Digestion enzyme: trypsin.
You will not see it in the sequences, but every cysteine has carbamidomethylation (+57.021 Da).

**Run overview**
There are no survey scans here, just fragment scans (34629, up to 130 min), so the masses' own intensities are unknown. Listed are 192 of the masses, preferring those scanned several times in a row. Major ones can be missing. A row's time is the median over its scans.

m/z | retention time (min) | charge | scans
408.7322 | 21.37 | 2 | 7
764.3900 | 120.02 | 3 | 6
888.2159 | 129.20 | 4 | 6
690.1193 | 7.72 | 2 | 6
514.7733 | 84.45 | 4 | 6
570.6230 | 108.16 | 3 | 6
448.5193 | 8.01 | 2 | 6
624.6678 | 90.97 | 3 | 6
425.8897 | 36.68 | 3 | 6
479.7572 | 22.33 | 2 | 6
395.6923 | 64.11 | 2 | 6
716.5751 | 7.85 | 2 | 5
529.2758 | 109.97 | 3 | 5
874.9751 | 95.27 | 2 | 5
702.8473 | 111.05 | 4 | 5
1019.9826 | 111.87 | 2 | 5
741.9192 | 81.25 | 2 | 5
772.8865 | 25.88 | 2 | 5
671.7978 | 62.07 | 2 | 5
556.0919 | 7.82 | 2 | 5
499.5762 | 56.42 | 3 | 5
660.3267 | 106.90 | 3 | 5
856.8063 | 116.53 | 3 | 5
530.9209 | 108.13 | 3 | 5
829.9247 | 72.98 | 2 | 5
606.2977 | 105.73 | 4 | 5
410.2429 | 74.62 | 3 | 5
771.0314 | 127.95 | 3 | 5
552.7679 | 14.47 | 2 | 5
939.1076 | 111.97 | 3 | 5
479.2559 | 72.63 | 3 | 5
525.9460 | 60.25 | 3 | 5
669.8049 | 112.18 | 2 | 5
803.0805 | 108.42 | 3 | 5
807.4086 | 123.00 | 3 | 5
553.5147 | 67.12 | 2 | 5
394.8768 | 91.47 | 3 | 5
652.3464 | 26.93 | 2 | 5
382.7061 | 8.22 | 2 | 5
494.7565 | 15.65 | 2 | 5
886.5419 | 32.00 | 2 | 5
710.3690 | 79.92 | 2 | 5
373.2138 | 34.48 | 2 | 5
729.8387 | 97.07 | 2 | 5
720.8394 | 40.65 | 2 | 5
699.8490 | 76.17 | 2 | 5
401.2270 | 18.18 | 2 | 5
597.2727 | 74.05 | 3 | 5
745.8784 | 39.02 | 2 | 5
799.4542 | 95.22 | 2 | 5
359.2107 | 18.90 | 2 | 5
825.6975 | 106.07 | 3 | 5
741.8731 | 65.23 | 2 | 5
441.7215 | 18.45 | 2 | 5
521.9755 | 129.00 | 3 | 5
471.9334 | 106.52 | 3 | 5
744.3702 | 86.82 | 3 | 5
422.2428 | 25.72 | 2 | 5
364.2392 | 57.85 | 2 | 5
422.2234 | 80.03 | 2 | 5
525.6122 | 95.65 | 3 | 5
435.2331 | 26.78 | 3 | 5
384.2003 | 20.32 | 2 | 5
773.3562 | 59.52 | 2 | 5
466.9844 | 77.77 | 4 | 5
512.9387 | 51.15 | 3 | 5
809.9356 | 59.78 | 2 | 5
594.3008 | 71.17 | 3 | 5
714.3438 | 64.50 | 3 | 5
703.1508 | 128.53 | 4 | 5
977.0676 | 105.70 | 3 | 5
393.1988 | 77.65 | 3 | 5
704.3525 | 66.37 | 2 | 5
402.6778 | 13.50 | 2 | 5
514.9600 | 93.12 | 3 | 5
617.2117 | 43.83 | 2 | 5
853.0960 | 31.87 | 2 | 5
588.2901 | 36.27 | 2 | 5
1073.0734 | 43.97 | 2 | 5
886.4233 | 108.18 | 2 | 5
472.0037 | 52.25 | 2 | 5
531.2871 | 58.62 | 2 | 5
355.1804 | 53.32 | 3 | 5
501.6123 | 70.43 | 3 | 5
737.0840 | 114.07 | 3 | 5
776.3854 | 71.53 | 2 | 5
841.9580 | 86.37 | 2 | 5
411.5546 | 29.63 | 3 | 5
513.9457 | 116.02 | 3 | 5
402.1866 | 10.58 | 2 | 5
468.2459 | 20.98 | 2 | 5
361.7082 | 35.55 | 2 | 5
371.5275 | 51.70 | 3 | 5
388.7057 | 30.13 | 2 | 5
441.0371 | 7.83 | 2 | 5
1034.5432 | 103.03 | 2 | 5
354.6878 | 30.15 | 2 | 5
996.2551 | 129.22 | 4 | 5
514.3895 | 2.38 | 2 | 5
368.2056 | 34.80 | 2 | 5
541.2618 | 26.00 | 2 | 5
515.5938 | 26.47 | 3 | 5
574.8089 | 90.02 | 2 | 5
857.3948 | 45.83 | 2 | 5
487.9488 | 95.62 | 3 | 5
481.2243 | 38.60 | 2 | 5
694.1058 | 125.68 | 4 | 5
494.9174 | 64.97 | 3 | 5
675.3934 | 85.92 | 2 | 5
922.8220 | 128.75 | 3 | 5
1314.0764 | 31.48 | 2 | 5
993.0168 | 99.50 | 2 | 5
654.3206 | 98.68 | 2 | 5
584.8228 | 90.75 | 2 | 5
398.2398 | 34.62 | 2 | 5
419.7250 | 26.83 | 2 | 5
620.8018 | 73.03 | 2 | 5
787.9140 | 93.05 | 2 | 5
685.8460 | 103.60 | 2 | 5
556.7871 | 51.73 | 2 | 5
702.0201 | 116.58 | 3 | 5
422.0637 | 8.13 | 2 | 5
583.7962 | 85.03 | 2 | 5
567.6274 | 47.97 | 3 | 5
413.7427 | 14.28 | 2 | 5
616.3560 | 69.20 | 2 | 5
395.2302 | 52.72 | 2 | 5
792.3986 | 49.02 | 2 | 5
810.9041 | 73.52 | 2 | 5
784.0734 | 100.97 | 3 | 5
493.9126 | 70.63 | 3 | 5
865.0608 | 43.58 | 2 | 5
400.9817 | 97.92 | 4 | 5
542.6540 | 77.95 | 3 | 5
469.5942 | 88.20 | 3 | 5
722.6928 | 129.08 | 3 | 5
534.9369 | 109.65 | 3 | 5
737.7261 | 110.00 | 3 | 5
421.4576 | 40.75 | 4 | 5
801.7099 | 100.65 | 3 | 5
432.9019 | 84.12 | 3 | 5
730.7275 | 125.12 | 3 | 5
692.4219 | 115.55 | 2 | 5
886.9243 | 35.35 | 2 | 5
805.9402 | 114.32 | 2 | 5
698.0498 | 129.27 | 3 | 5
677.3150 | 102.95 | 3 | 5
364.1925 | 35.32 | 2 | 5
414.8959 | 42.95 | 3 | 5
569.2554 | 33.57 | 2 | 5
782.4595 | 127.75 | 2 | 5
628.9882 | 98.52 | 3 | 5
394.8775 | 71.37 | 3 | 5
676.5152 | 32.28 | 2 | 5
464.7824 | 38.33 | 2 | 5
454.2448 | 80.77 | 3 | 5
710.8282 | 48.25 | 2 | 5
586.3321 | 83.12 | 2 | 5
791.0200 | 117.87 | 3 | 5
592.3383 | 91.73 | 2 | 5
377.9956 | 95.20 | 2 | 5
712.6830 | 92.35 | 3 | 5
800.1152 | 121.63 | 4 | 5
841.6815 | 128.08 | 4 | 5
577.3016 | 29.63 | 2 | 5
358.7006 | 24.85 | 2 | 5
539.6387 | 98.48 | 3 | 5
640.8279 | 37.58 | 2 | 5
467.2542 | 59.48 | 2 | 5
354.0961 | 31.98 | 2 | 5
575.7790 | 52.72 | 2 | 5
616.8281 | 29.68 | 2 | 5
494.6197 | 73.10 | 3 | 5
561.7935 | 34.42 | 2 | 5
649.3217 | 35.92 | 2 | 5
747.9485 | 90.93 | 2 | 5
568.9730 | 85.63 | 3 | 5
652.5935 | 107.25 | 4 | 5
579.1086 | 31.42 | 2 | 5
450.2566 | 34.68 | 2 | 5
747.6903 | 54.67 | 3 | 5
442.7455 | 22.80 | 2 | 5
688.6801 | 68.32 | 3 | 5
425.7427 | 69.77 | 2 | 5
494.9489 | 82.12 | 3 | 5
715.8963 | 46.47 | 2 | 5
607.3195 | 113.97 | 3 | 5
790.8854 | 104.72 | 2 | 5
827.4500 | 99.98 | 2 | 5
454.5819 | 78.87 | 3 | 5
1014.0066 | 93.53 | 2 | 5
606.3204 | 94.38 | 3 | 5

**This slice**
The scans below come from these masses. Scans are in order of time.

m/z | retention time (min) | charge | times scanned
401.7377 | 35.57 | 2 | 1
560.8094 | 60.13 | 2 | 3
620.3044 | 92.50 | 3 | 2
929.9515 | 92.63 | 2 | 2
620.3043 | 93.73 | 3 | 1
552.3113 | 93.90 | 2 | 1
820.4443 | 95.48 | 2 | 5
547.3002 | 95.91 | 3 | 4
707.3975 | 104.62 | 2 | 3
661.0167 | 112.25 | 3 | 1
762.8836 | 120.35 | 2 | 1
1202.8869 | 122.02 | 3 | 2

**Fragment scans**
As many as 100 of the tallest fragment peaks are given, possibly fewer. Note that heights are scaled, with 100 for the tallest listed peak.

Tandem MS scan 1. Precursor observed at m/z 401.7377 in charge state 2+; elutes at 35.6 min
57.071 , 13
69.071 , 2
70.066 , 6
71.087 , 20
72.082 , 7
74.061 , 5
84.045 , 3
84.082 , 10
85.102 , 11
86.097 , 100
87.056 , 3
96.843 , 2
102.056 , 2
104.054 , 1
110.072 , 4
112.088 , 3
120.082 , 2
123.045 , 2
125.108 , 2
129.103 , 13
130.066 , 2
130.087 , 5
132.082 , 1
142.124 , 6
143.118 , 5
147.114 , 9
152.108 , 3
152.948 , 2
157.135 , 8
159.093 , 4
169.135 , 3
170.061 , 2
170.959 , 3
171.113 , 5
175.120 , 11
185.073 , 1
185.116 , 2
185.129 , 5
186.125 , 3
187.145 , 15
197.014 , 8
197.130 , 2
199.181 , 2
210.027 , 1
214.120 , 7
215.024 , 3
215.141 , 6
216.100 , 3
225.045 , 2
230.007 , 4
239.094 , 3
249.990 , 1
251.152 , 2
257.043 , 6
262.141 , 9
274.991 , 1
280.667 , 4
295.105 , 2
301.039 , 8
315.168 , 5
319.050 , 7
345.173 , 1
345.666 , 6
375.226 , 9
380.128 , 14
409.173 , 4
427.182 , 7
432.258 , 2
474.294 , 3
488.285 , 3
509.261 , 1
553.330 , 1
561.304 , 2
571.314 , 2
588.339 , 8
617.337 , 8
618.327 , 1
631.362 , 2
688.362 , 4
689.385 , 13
Suggested sequence: LTNVIDK
Confidence in the match: very high
Close rivals: n/a
Fragment matches:
- y1, 147.114
- y2, 262.141
- y3, 375.226
- y4, 474.294
- y5, 588.339
- y6, 689.385
- b2, 215.141
- y1-H2O, 129.103
- y1-NH3, 130.087
- y5-NH3, 571.314
- b2-H2O, 197.130
- a2, 187.145
- internal TNV, 315.168
- imm(V), 72.082
- imm(T), 74.061
- imm(K-NH3), 84.082
- imm(L/I), 86.097
- imm(N), 87.056

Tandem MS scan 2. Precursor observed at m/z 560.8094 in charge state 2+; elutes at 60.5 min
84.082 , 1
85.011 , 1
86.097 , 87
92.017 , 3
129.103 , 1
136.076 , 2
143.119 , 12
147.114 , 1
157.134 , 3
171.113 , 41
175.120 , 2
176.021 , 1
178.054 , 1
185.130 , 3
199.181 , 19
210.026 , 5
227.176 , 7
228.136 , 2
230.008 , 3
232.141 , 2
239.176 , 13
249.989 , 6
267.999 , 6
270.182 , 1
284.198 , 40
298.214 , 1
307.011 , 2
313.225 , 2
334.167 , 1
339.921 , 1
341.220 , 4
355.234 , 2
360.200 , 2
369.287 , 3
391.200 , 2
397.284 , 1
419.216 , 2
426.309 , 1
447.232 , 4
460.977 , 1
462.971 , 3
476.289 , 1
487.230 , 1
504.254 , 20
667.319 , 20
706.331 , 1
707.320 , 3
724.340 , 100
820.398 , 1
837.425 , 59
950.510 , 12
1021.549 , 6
Suggested sequence: VAIIGYGSQGR
Confidence in the match: very high
Close rivals: n/a
Fragment matches:
- y1, 175.120
- y2, 232.141
- y3, 360.200
- y4, 447.232
- y5, 504.254
- y6, 667.319
- y6²⁺, 334.167
- y7, 724.340
- y8, 837.425
- y8²⁺, 419.216
- y9, 950.510
- y10, 1021.549
- b2, 171.113
- b3, 284.198
- b4, 397.284
- y5-NH3, 487.230
- y7-H2O, 706.331
- y7-NH3, 707.320
- y8-NH3, 820.398
- a2, 143.119
- a4, 369.287
- internal AI-CO, 157.134
- internal AI, 185.130
- internal II-CO, 199.181
- internal II, 227.176
- internal AII, 298.214
- internal AIIG, 355.234
- internal IGYG, 391.200
- imm(L/I), 86.097
- imm(Y), 136.076

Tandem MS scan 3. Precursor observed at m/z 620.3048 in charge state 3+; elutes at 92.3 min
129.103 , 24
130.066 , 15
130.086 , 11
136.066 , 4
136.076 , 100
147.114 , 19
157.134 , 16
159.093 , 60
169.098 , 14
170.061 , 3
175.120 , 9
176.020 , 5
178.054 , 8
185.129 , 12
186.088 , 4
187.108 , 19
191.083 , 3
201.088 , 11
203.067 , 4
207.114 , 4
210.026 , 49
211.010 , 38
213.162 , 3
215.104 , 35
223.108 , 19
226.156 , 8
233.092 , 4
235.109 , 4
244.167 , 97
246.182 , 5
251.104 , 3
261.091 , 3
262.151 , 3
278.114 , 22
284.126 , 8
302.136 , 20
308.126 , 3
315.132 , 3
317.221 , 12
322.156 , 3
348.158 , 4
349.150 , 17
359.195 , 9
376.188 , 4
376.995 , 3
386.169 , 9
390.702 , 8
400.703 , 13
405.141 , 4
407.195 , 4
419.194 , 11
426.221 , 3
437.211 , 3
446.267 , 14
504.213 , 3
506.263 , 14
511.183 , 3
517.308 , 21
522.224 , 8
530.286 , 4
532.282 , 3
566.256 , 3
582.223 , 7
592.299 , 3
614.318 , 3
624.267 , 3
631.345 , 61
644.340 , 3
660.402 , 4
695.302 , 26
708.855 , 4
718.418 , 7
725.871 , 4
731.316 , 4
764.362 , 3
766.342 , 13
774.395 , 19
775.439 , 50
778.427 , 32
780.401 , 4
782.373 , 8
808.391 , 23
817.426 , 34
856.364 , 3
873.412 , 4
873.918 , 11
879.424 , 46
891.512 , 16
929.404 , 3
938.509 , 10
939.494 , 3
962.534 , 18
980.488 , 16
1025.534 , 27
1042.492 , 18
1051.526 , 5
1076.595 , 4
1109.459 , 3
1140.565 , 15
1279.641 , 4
Suggested sequence: LAEEHDLAYWNAEAVK
Confidence in the match: very high
Close rivals: n/a
Fragment matches:
- y1, 147.114
- y2, 246.182
- y3, 317.221
- y4, 446.267
- y5, 517.308
- y6, 631.345
- y7, 817.426
- y8, 980.488
- y9, 1051.526
- y11, 1279.641
- y12²⁺, 708.855
- y15²⁺, 873.412
- b2, 185.129
- b6, 695.302
- b6²⁺, 348.158
- b7, 808.391
- b8, 879.424
- b9, 1042.492
- y1-H2O, 129.103
- y1-NH3, 130.086
- y6-NH3, 614.318
- y7-NH3²⁺, 400.703
- y13-H2O²⁺, 764.362
- a2, 157.134
- internal NAE, 315.132
- internal NAEA, 386.169
- internal EEHD, 511.183
- imm(Y), 136.076
- imm(W), 159.093

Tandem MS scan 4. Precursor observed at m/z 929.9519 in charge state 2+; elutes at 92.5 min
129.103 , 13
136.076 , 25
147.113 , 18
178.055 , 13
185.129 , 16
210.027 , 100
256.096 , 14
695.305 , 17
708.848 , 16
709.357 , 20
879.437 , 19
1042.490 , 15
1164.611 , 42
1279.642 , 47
The same neutral mass as scan 3, at another charge and at about the same time. The peaks in common include scan 3's b2, b6, b8, b9, y1, y11 and y12²⁺.
Suggested sequence: LAEEHDLAYWNAEAVK
Confidence in the match: high
Close rivals: n/a
Fragment matches:
- y1, 147.113
- y10, 1164.611
- y11, 1279.642
- y12²⁺, 708.848
- b2, 185.129
- b6, 695.305
- b8, 879.437
- b9, 1042.490
- y1-H2O, 129.103
- imm(Y), 136.076

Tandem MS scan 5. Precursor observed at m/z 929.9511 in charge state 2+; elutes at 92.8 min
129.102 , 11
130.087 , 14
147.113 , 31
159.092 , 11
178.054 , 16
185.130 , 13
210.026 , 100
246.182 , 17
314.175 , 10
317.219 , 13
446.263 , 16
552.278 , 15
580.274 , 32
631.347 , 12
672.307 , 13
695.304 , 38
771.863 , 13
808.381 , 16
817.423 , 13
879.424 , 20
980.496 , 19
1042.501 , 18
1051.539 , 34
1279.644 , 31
Same precursor as scan 4 and at about the same time. Shared peaks include that scan's b2, b6, b8, b9, y1 and y11.
Suggested sequence: LAEEHDLAYWNAEAVK
Confidence in the match: very high
Close rivals: n/a
Fragment matches:
- y1, 147.113
- y2, 246.182
- y3, 317.219
- y4, 446.263
- y6, 631.347
- y7, 817.423
- y8, 980.496
- y9, 1051.539
- y11, 1279.644
- b2, 185.130
- b3, 314.175
- b5, 580.274
- b6, 695.304
- b7, 808.381
- b8, 879.424
- b9, 1042.501
- b13²⁺, 771.863
- y1-H2O, 129.102
- y1-NH3, 130.087
- a5, 552.278
- imm(W), 159.092

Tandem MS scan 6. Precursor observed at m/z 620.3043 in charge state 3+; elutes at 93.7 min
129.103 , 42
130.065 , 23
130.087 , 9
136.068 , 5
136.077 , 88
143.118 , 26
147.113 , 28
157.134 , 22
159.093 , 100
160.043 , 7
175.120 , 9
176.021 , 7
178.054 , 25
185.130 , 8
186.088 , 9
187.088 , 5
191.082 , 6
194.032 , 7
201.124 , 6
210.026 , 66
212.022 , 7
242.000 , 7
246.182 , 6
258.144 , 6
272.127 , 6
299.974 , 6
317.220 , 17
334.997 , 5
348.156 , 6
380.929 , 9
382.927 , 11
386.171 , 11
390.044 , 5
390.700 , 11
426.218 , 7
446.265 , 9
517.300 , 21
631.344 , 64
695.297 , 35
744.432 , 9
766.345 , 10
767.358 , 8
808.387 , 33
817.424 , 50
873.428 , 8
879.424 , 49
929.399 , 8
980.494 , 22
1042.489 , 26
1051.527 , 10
Same precursor as scan 3. The peaks in common include scan 3's y2, y3, y4, y5, y6, y7, y8 and y9.
Suggested sequence: LAEEHDLAYWNAEAVK
Confidence in the match: very high
Close rivals: n/a
Fragment matches:
- y1, 147.113
- y2, 246.182
- y3, 317.220
- y4, 446.265
- y5, 517.300
- y6, 631.344
- y7, 817.424
- y8, 980.494
- y9, 1051.527
- b2, 185.130
- b6, 695.297
- b6²⁺, 348.156
- b7, 808.387
- b8, 879.424
- b9, 1042.489
- y1-H2O, 129.103
- y1-NH3, 130.087
- a2, 157.134
- internal NA, 186.088
- internal AEA, 272.127
- internal NAEA, 386.171
- imm(Y), 136.077
- imm(W), 159.093

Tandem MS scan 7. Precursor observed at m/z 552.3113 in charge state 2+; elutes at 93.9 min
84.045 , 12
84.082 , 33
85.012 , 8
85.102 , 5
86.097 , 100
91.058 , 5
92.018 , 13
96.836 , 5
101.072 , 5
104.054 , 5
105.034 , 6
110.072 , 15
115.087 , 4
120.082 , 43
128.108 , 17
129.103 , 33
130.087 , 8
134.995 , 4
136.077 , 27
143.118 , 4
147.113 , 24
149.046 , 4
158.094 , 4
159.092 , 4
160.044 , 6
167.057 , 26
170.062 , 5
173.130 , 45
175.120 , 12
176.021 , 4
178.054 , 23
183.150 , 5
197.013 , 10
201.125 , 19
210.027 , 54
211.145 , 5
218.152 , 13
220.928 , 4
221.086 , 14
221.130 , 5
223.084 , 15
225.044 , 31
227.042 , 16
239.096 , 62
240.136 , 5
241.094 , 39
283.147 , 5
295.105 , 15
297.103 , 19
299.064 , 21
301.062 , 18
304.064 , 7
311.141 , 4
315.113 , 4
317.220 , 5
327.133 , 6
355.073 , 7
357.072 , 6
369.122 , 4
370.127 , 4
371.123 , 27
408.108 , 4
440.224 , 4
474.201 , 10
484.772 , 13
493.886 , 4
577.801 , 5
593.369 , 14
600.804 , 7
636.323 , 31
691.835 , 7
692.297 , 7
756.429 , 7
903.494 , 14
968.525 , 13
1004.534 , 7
Suggested sequence: VTFYYLVAK
Confidence in the match: very high
Close rivals: n/a
Fragment matches:
- y1, 147.113
- y2, 218.152
- y3, 317.220
- y5, 593.369
- y6, 756.429
- y7, 903.494
- y8, 1004.534
- b2, 201.125
- y1-H2O, 129.103
- y1-NH3, 130.087
- a2, 173.130
- internal FYY, 474.201
- imm(K-NH3), 84.082
- imm(L/I), 86.097
- imm(F), 120.082
- imm(Y), 136.077

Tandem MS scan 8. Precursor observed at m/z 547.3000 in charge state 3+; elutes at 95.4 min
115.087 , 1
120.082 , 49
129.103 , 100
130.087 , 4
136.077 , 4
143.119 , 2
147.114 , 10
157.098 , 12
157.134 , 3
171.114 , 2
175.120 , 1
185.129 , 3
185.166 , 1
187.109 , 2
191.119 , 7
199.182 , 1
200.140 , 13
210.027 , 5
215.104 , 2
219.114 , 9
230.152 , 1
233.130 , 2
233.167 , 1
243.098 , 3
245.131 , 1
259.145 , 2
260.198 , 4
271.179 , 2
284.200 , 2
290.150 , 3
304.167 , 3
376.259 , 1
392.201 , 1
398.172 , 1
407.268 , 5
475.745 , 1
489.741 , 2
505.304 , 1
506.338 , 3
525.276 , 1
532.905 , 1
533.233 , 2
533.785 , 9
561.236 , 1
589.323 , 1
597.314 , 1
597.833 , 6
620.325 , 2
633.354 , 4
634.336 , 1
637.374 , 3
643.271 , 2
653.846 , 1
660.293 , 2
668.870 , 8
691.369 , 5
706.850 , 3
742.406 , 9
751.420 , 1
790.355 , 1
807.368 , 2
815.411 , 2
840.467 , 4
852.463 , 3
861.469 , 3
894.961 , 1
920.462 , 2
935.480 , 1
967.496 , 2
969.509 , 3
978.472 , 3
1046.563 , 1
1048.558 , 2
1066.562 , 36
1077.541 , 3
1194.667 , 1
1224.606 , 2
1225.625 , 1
Suggested sequence: GVFAAKPEGNYVFIK
Confidence in the match: very high
Close rivals: n/a
Fragment matches:
- y1, 147.114
- y2, 260.198
- y3, 407.268
- y4, 506.338
- y7, 840.467
- y8, 969.509
- y9, 1066.562
- y9²⁺, 533.785
- y10, 1194.667
- y10²⁺, 597.833
- y11²⁺, 633.354
- y12²⁺, 668.870
- y13²⁺, 742.406
- b2, 157.098
- b3, 304.167
- y1-NH3, 130.087
- y9-H2O, 1048.558
- y9-NH3²⁺, 525.276
- y10-NH3²⁺, 589.323
- a2, 129.103
- internal FA-CO, 191.119
- internal AK, 200.140
- internal FA, 219.114
- internal AAK, 271.179
- internal FAA, 290.150
- internal PEGN, 398.172
- internal PEGNY, 561.236
- imm(F), 120.082
- imm(Y), 136.077

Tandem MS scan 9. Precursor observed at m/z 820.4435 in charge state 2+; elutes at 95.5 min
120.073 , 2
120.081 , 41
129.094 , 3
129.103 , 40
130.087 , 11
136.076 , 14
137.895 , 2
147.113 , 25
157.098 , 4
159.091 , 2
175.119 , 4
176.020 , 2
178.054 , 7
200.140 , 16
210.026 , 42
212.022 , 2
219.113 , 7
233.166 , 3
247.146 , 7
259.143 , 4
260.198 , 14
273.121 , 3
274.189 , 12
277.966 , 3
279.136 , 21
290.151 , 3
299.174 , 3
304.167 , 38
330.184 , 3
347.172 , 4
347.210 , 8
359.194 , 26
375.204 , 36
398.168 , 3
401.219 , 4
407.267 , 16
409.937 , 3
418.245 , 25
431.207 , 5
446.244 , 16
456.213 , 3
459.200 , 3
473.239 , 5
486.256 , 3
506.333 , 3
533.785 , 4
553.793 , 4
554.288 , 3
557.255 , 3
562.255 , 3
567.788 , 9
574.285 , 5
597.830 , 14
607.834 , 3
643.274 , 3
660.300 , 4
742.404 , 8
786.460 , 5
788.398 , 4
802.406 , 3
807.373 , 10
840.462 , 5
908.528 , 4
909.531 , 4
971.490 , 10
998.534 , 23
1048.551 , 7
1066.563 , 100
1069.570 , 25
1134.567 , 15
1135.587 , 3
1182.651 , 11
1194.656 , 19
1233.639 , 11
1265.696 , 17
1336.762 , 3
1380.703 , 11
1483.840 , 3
The same neutral mass as scan 8, in a different charge state and at about the same time. The peaks in common include scan 8's y3, y4, y7, y9, y9²⁺, y10, y10²⁺ and y13²⁺.
Suggested sequence: GVFAAKPEGNYVFIK
Confidence in the match: very high
Close rivals: n/a
Fragment matches:
- y1, 147.113
- y2, 260.198
- y3, 407.267
- y4, 506.333
- y7, 840.462
- y9, 1066.563
- y9²⁺, 533.785
- y10, 1194.656
- y10²⁺, 597.830
- y11, 1265.696
- y13²⁺, 742.404
- b2, 157.098
- b3, 304.167
- b4, 375.204
- b5, 446.244
- b10, 971.490
- b10²⁺, 486.256
- b11, 1134.567
- b11²⁺, 567.788
- b12, 1233.639
- b13, 1380.703
- y1-NH3, 130.087
- y9-H2O, 1048.551
- a2, 129.103
- a4, 347.210
- a5, 418.245
- internal AK, 200.140
- internal FA, 219.113
- internal VF, 247.146
- internal FAA, 290.151
- internal PEGN, 398.168
- internal PEGNYV, 660.300
- imm(F), 120.081
- imm(Y), 136.076

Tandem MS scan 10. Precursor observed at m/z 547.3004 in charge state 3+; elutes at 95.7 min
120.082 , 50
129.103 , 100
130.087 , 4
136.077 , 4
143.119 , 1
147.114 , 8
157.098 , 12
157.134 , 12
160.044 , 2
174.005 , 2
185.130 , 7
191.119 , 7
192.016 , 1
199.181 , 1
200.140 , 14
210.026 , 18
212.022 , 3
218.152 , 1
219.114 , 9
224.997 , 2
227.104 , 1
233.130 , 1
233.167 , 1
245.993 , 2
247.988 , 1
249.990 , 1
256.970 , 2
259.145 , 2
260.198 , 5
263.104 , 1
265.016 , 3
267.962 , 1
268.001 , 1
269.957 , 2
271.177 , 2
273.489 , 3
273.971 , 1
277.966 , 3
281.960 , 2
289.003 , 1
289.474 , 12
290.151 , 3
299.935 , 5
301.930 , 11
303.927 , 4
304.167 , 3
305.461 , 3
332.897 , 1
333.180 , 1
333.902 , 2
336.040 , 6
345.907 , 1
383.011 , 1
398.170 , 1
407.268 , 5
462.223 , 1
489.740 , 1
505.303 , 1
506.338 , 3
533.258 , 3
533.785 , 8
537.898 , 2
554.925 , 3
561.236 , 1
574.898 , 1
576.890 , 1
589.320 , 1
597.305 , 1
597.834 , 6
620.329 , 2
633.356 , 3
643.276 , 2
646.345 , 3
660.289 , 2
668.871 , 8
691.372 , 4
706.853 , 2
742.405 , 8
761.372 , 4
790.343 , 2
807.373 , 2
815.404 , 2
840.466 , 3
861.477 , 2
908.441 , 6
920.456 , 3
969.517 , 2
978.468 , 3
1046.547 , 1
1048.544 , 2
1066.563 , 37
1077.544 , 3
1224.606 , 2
The same precursor as scan 8 and at about the same time. The peaks in common include scan 8's y7, y8, y9, y9²⁺, y10²⁺, y11²⁺, y12²⁺ and y13²⁺.
Suggested sequence: GVFAAKPEGNYVFIK
Confidence in the match: very high
Close rivals: n/a
Fragment matches:
- y1, 147.114
- y2, 260.198
- y3, 407.268
- y4, 506.338
- y7, 840.466
- y8, 969.517
- y9, 1066.563
- y9²⁺, 533.785
- y10²⁺, 597.834
- y11²⁺, 633.356
- y12²⁺, 668.871
- y13²⁺, 742.405
- b2, 157.098
- b3, 304.167
- y1-NH3, 130.087
- y9-H2O, 1048.544
- y10-NH3²⁺, 589.320
- a2, 129.103
- internal FA-CO, 191.119
- internal AK, 200.140
- internal FA, 219.114
- internal PE, 227.104
- internal AAK, 271.177
- internal FAA, 290.151
- internal PEGN, 398.170
- internal PEGNY, 561.236
- imm(F), 120.082
- imm(Y), 136.077

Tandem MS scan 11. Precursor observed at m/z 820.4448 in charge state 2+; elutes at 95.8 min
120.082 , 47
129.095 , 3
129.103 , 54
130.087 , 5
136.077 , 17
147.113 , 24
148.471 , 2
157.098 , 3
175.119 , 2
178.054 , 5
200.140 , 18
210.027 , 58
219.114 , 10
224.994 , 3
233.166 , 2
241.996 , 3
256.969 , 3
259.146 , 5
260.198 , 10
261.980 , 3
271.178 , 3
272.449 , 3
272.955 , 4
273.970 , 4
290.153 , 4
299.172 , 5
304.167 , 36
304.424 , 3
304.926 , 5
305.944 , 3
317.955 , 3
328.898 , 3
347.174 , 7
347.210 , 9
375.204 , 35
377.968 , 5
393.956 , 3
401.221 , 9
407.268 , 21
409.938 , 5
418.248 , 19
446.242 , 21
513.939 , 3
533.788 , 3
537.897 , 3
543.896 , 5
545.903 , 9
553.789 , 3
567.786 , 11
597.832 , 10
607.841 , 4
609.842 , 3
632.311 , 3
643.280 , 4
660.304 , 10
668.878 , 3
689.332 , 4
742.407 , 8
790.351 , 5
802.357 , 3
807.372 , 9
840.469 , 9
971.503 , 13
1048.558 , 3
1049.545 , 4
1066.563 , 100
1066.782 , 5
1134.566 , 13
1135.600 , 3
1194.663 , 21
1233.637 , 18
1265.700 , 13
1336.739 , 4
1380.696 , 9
Same precursor as scan 9 and at about the same time. Shared peaks include that scan's y3, y7, y9, y9²⁺, y10, y10²⁺, y11 and y13²⁺.
Suggested sequence: GVFAAKPEGNYVFIK
Confidence in the match: very high
Close rivals: n/a
Fragment matches:
- y1, 147.113
- y2, 260.198
- y3, 407.268
- y7, 840.469
- y9, 1066.563
- y9²⁺, 533.788
- y10, 1194.663
- y10²⁺, 597.832
- y11, 1265.700
- y12, 1336.739
- y12²⁺, 668.878
- y13²⁺, 742.407
- b2, 157.098
- b3, 304.167
- b4, 375.204
- b5, 446.242
- b10, 971.503
- b11, 1134.566
- b11²⁺, 567.786
- b12, 1233.637
- b13, 1380.696
- y1-NH3, 130.087
- y9-H2O, 1048.558
- y9-NH3, 1049.545
- a2, 129.103
- a4, 347.210
- a5, 418.248
- internal AK, 200.140
- internal FA, 219.114
- internal AAK, 271.178
- internal FAA, 290.153
- internal PEGNYV, 660.304
- imm(F), 120.082
- imm(Y), 136.077

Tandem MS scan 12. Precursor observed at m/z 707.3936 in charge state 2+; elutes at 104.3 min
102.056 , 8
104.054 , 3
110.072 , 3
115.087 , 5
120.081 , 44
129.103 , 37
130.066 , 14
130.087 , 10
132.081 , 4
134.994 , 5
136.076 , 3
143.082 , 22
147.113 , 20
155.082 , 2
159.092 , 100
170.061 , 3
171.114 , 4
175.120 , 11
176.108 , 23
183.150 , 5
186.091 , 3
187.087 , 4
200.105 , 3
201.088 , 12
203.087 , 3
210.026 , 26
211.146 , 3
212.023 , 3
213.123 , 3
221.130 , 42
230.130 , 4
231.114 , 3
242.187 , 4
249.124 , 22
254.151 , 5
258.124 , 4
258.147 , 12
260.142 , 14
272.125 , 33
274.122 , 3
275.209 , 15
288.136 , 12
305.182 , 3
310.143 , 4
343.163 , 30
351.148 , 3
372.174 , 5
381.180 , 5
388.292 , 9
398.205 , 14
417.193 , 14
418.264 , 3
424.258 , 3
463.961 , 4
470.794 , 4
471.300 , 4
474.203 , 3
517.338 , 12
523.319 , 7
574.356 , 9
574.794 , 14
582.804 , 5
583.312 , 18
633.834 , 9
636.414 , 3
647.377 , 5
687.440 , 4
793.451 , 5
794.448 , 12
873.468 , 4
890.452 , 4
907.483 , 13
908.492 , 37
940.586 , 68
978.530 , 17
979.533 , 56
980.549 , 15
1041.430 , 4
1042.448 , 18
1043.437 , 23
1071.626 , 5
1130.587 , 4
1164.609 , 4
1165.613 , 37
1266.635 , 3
Suggested sequence: AAEAMPGVIGVLTGK
Confidence in the match: very high
Close rivals: n/a
Fragment matches:
- y1, 147.113
- y3, 305.182
- y4, 418.264
- y5, 517.338
- y6, 574.356
- y7, 687.440
- y10, 940.586
- y10²⁺, 470.794
- y11, 1071.626
- b2, 143.082
- b3, 272.125
- b4, 343.163
- b5, 474.203
- y1-H2O, 129.103
- y1-NH3, 130.087
- a2, 115.087
- internal PGV, 254.151
- internal PGVIG, 424.258
- imm(E), 102.056
- imm(M), 104.054
- y10²⁺ 13C, 471.300

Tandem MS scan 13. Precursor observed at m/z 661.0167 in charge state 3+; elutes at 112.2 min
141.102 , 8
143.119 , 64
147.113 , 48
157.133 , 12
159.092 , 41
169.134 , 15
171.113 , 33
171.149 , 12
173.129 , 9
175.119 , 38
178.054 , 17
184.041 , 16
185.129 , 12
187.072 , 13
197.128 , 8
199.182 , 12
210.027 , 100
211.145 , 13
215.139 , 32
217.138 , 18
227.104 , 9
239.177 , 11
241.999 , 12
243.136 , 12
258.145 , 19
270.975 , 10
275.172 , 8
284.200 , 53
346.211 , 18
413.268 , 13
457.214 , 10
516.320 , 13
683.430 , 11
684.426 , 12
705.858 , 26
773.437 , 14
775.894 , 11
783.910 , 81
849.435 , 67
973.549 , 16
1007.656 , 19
Suggested sequence: GLIMGVANDHSIAWGIAQK
Confidence in the match: very high
Close rivals: n/a
Fragment matches:
- y1, 147.113
- y2, 275.172
- y3, 346.211
- y5, 516.320
- y7, 773.437
- y9, 973.549
- y13²⁺, 705.858
- y15²⁺, 783.910
- y16²⁺, 849.435
- b2, 171.113
- b3, 284.200
- y2-NH3, 258.145
- a2, 143.119
- internal IA-CO, 157.133
- internal IA, 185.129
- imm(W), 159.092

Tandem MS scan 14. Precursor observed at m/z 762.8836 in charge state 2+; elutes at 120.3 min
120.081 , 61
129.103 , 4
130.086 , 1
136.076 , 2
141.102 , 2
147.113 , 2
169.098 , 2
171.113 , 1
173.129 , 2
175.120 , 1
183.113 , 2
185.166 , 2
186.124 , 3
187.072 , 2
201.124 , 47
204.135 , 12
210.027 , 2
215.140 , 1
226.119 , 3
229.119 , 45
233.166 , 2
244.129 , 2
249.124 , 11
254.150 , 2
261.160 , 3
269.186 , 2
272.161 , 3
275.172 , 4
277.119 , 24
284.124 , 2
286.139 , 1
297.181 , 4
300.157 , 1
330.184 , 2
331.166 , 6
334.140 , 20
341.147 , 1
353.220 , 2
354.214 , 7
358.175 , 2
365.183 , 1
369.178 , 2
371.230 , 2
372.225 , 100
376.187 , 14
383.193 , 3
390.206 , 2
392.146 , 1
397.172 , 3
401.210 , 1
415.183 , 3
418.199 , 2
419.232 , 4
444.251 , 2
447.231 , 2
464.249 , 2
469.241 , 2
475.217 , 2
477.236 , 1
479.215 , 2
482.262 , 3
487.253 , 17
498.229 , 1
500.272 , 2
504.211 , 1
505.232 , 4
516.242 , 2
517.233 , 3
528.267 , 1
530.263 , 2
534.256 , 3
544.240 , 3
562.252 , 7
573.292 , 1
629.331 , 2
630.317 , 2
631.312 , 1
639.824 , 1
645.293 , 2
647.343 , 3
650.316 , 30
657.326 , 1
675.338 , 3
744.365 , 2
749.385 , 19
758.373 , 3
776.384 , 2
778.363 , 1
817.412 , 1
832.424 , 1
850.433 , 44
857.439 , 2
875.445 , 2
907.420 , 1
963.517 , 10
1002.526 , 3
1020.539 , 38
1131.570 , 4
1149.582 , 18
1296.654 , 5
Suggested sequence: DLFEGLTVYDPAGK
Confidence in the match: very high
Close rivals: n/a
Fragment matches:
- y1, 147.113
- y2, 204.135
- y3, 275.172
- y4, 372.225
- y5, 487.253
- y6, 650.316
- y7, 749.385
- y8, 850.433
- y9, 963.517
- y9²⁺, 482.262
- y10, 1020.539
- y11, 1149.582
- y12, 1296.654
- b2, 229.119
- b3, 376.187
- b4, 505.232
- b5, 562.252
- b6, 675.338
- b7, 776.384
- b8, 875.445
- y1-H2O, 129.103
- y1-NH3, 130.086
- y2-H2O, 186.124
- y4-H2O, 354.214
- y5-H2O, 469.241
- y8-H2O, 832.424
- y10-H2O, 1002.526
- y11-H2O, 1131.570
- y12-H2O²⁺, 639.824
- b3-H2O, 358.175
- b5-H2O, 544.240
- b6-H2O, 657.326
- b7-H2O, 758.373
- b8-H2O, 857.439
- a2, 201.124
- a4, 477.236
- a5, 534.256
- a6, 647.343
- internal PA-CO, 141.102
- internal PA, 169.098
- internal GL, 171.113
- internal EG, 187.072
- internal LT, 215.140
- internal PAG, 226.119
- internal LF-CO, 233.166
- internal FE-CO, 249.124
- internal GLT-H2O, 254.150
- internal LF, 261.160
- internal GLT, 272.161
- internal FE, 277.119
- internal DPA, 284.124
- internal EGL, 300.157
- internal FEG, 334.140
- internal DPAG, 341.147
- internal GLTV, 371.230
- internal LFE, 390.206
- internal VYDP, 475.217
- internal TVYD, 479.215
- imm(F), 120.081
- imm(Y), 136.076

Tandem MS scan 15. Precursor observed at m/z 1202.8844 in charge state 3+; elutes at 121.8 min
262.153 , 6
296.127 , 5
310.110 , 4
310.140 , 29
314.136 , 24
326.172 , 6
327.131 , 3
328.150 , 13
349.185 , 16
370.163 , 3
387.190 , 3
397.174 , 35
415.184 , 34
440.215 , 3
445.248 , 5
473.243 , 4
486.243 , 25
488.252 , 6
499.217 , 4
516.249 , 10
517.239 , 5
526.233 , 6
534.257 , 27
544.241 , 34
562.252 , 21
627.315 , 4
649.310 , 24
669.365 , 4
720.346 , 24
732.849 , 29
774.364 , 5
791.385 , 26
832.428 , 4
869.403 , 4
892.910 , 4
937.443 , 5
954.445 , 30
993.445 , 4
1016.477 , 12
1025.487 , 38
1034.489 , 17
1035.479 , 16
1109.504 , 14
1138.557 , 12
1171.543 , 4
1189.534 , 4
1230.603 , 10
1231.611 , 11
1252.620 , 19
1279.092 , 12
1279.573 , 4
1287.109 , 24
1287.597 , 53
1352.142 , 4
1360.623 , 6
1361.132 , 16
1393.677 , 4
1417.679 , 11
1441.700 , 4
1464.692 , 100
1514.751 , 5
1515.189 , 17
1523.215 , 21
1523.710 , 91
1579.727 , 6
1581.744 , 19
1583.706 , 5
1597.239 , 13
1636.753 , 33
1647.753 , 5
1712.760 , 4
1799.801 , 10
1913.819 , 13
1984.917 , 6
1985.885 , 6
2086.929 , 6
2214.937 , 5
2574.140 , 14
Suggested sequence: SPETFPDLFPVYQTANYGDPDNIAYAAYHSSR
Confidence in the match: very high
Close rivals: n/a
Fragment matches:
- y2, 262.153
- y3, 349.185
- y4, 486.243
- y5, 649.310
- y6, 720.346
- y7, 791.385
- y8, 954.445
- y9, 1025.487
- y10, 1138.557
- y11, 1252.620
- y13, 1464.692
- y13²⁺, 732.849
- y14, 1579.727
- y15, 1636.753
- y16, 1799.801
- y18, 1984.917
- y23²⁺, 1287.109
- y24²⁺, 1360.623
- y27²⁺, 1523.215
- b3, 314.136
- b4, 415.184
- b5, 562.252
- b9, 1034.489
- b11, 1230.603
- b12, 1393.677
- y7-NH3, 774.364
- y7-H2O²⁺, 387.190
- b3-H2O, 296.127
- b4-H2O, 397.174
- b5-H2O, 544.241
- b8-H2O, 869.403
- b9-H2O, 1016.477
- a5, 534.257
- internal PET-H2O, 310.140
- internal PDL, 326.172
- internal PDN, 327.131
- internal PET, 328.150
- internal PDNI, 440.215
- internal FPDL, 473.243
- internal PVYQ, 488.252
- internal PDLFPV, 669.365
- b11 13C, 1231.611
- y24²⁺ 13C, 1361.132

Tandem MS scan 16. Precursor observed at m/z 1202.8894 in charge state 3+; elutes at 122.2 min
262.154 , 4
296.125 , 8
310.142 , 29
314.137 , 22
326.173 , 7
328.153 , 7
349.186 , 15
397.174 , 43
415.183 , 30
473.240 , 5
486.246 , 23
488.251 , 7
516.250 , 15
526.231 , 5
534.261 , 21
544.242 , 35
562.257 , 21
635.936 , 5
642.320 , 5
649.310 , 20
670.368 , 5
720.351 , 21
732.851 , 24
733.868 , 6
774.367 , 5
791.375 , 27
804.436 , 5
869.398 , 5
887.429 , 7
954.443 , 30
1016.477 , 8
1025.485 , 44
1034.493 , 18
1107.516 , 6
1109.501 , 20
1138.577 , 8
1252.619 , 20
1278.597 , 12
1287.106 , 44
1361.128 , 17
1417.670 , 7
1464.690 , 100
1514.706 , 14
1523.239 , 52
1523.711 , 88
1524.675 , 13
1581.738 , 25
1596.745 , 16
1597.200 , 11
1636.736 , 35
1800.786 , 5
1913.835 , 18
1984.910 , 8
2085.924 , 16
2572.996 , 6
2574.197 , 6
The same precursor as scan 15 and at about the same time. Shared peaks include that scan's y10, y11, y13, y13²⁺, y15, y18, y23²⁺ and y27²⁺.
Suggested sequence: SPETFPDLFPVYQTANYGDPDNIAYAAYHSSR
Confidence in the match: very high
Close rivals: n/a
Fragment matches:
- y2, 262.154
- y3, 349.186
- y4, 486.246
- y5, 649.310
- y6, 720.351
- y7, 791.375
- y8, 954.443
- y9, 1025.485
- y10, 1138.577
- y11, 1252.619
- y13, 1464.690
- y13²⁺, 732.851
- y15, 1636.736
- y17, 1913.835
- y18, 1984.910
- y19, 2085.924
- y20²⁺, 1107.516
- y23²⁺, 1287.106
- y27²⁺, 1523.239
- y28²⁺, 1596.745
- b3, 314.137
- b4, 415.183
- b5, 562.257
- b8, 887.429
- b9, 1034.493
- y7-NH3, 774.367
- y23-NH3²⁺, 1278.597
- y27-NH3²⁺, 1514.706
- b3-H2O, 296.125
- b4-H2O, 397.174
- b5-H2O, 544.242
- b8-H2O, 869.398
- b9-H2O, 1016.477
- a5, 534.261
- internal PET-H2O, 310.142
- internal PDL, 326.173
- internal PET, 328.153
- internal PVYQ, 488.251

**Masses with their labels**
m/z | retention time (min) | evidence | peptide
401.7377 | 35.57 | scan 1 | LTNVIDK
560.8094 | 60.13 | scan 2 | VAIIGYGSQGR
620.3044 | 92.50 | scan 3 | LAEEHDLAYWNAEAVK
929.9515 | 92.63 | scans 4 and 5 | LAEEHDLAYWNAEAVK
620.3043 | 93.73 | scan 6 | LAEEHDLAYWNAEAVK
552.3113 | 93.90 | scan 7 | VTFYYLVAK
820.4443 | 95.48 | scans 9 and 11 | GVFAAKPEGNYVFIK
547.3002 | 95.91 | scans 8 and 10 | GVFAAKPEGNYVFIK
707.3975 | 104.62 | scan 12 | AAEAMPGVIGVLTGK
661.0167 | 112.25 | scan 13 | GLIMGVANDHSIAWGIAQK
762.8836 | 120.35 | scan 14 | DLFEGLTVYDPAGK
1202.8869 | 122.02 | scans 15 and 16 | SPETFPDLFPVYQTANYGDPDNIAYAAYHSSR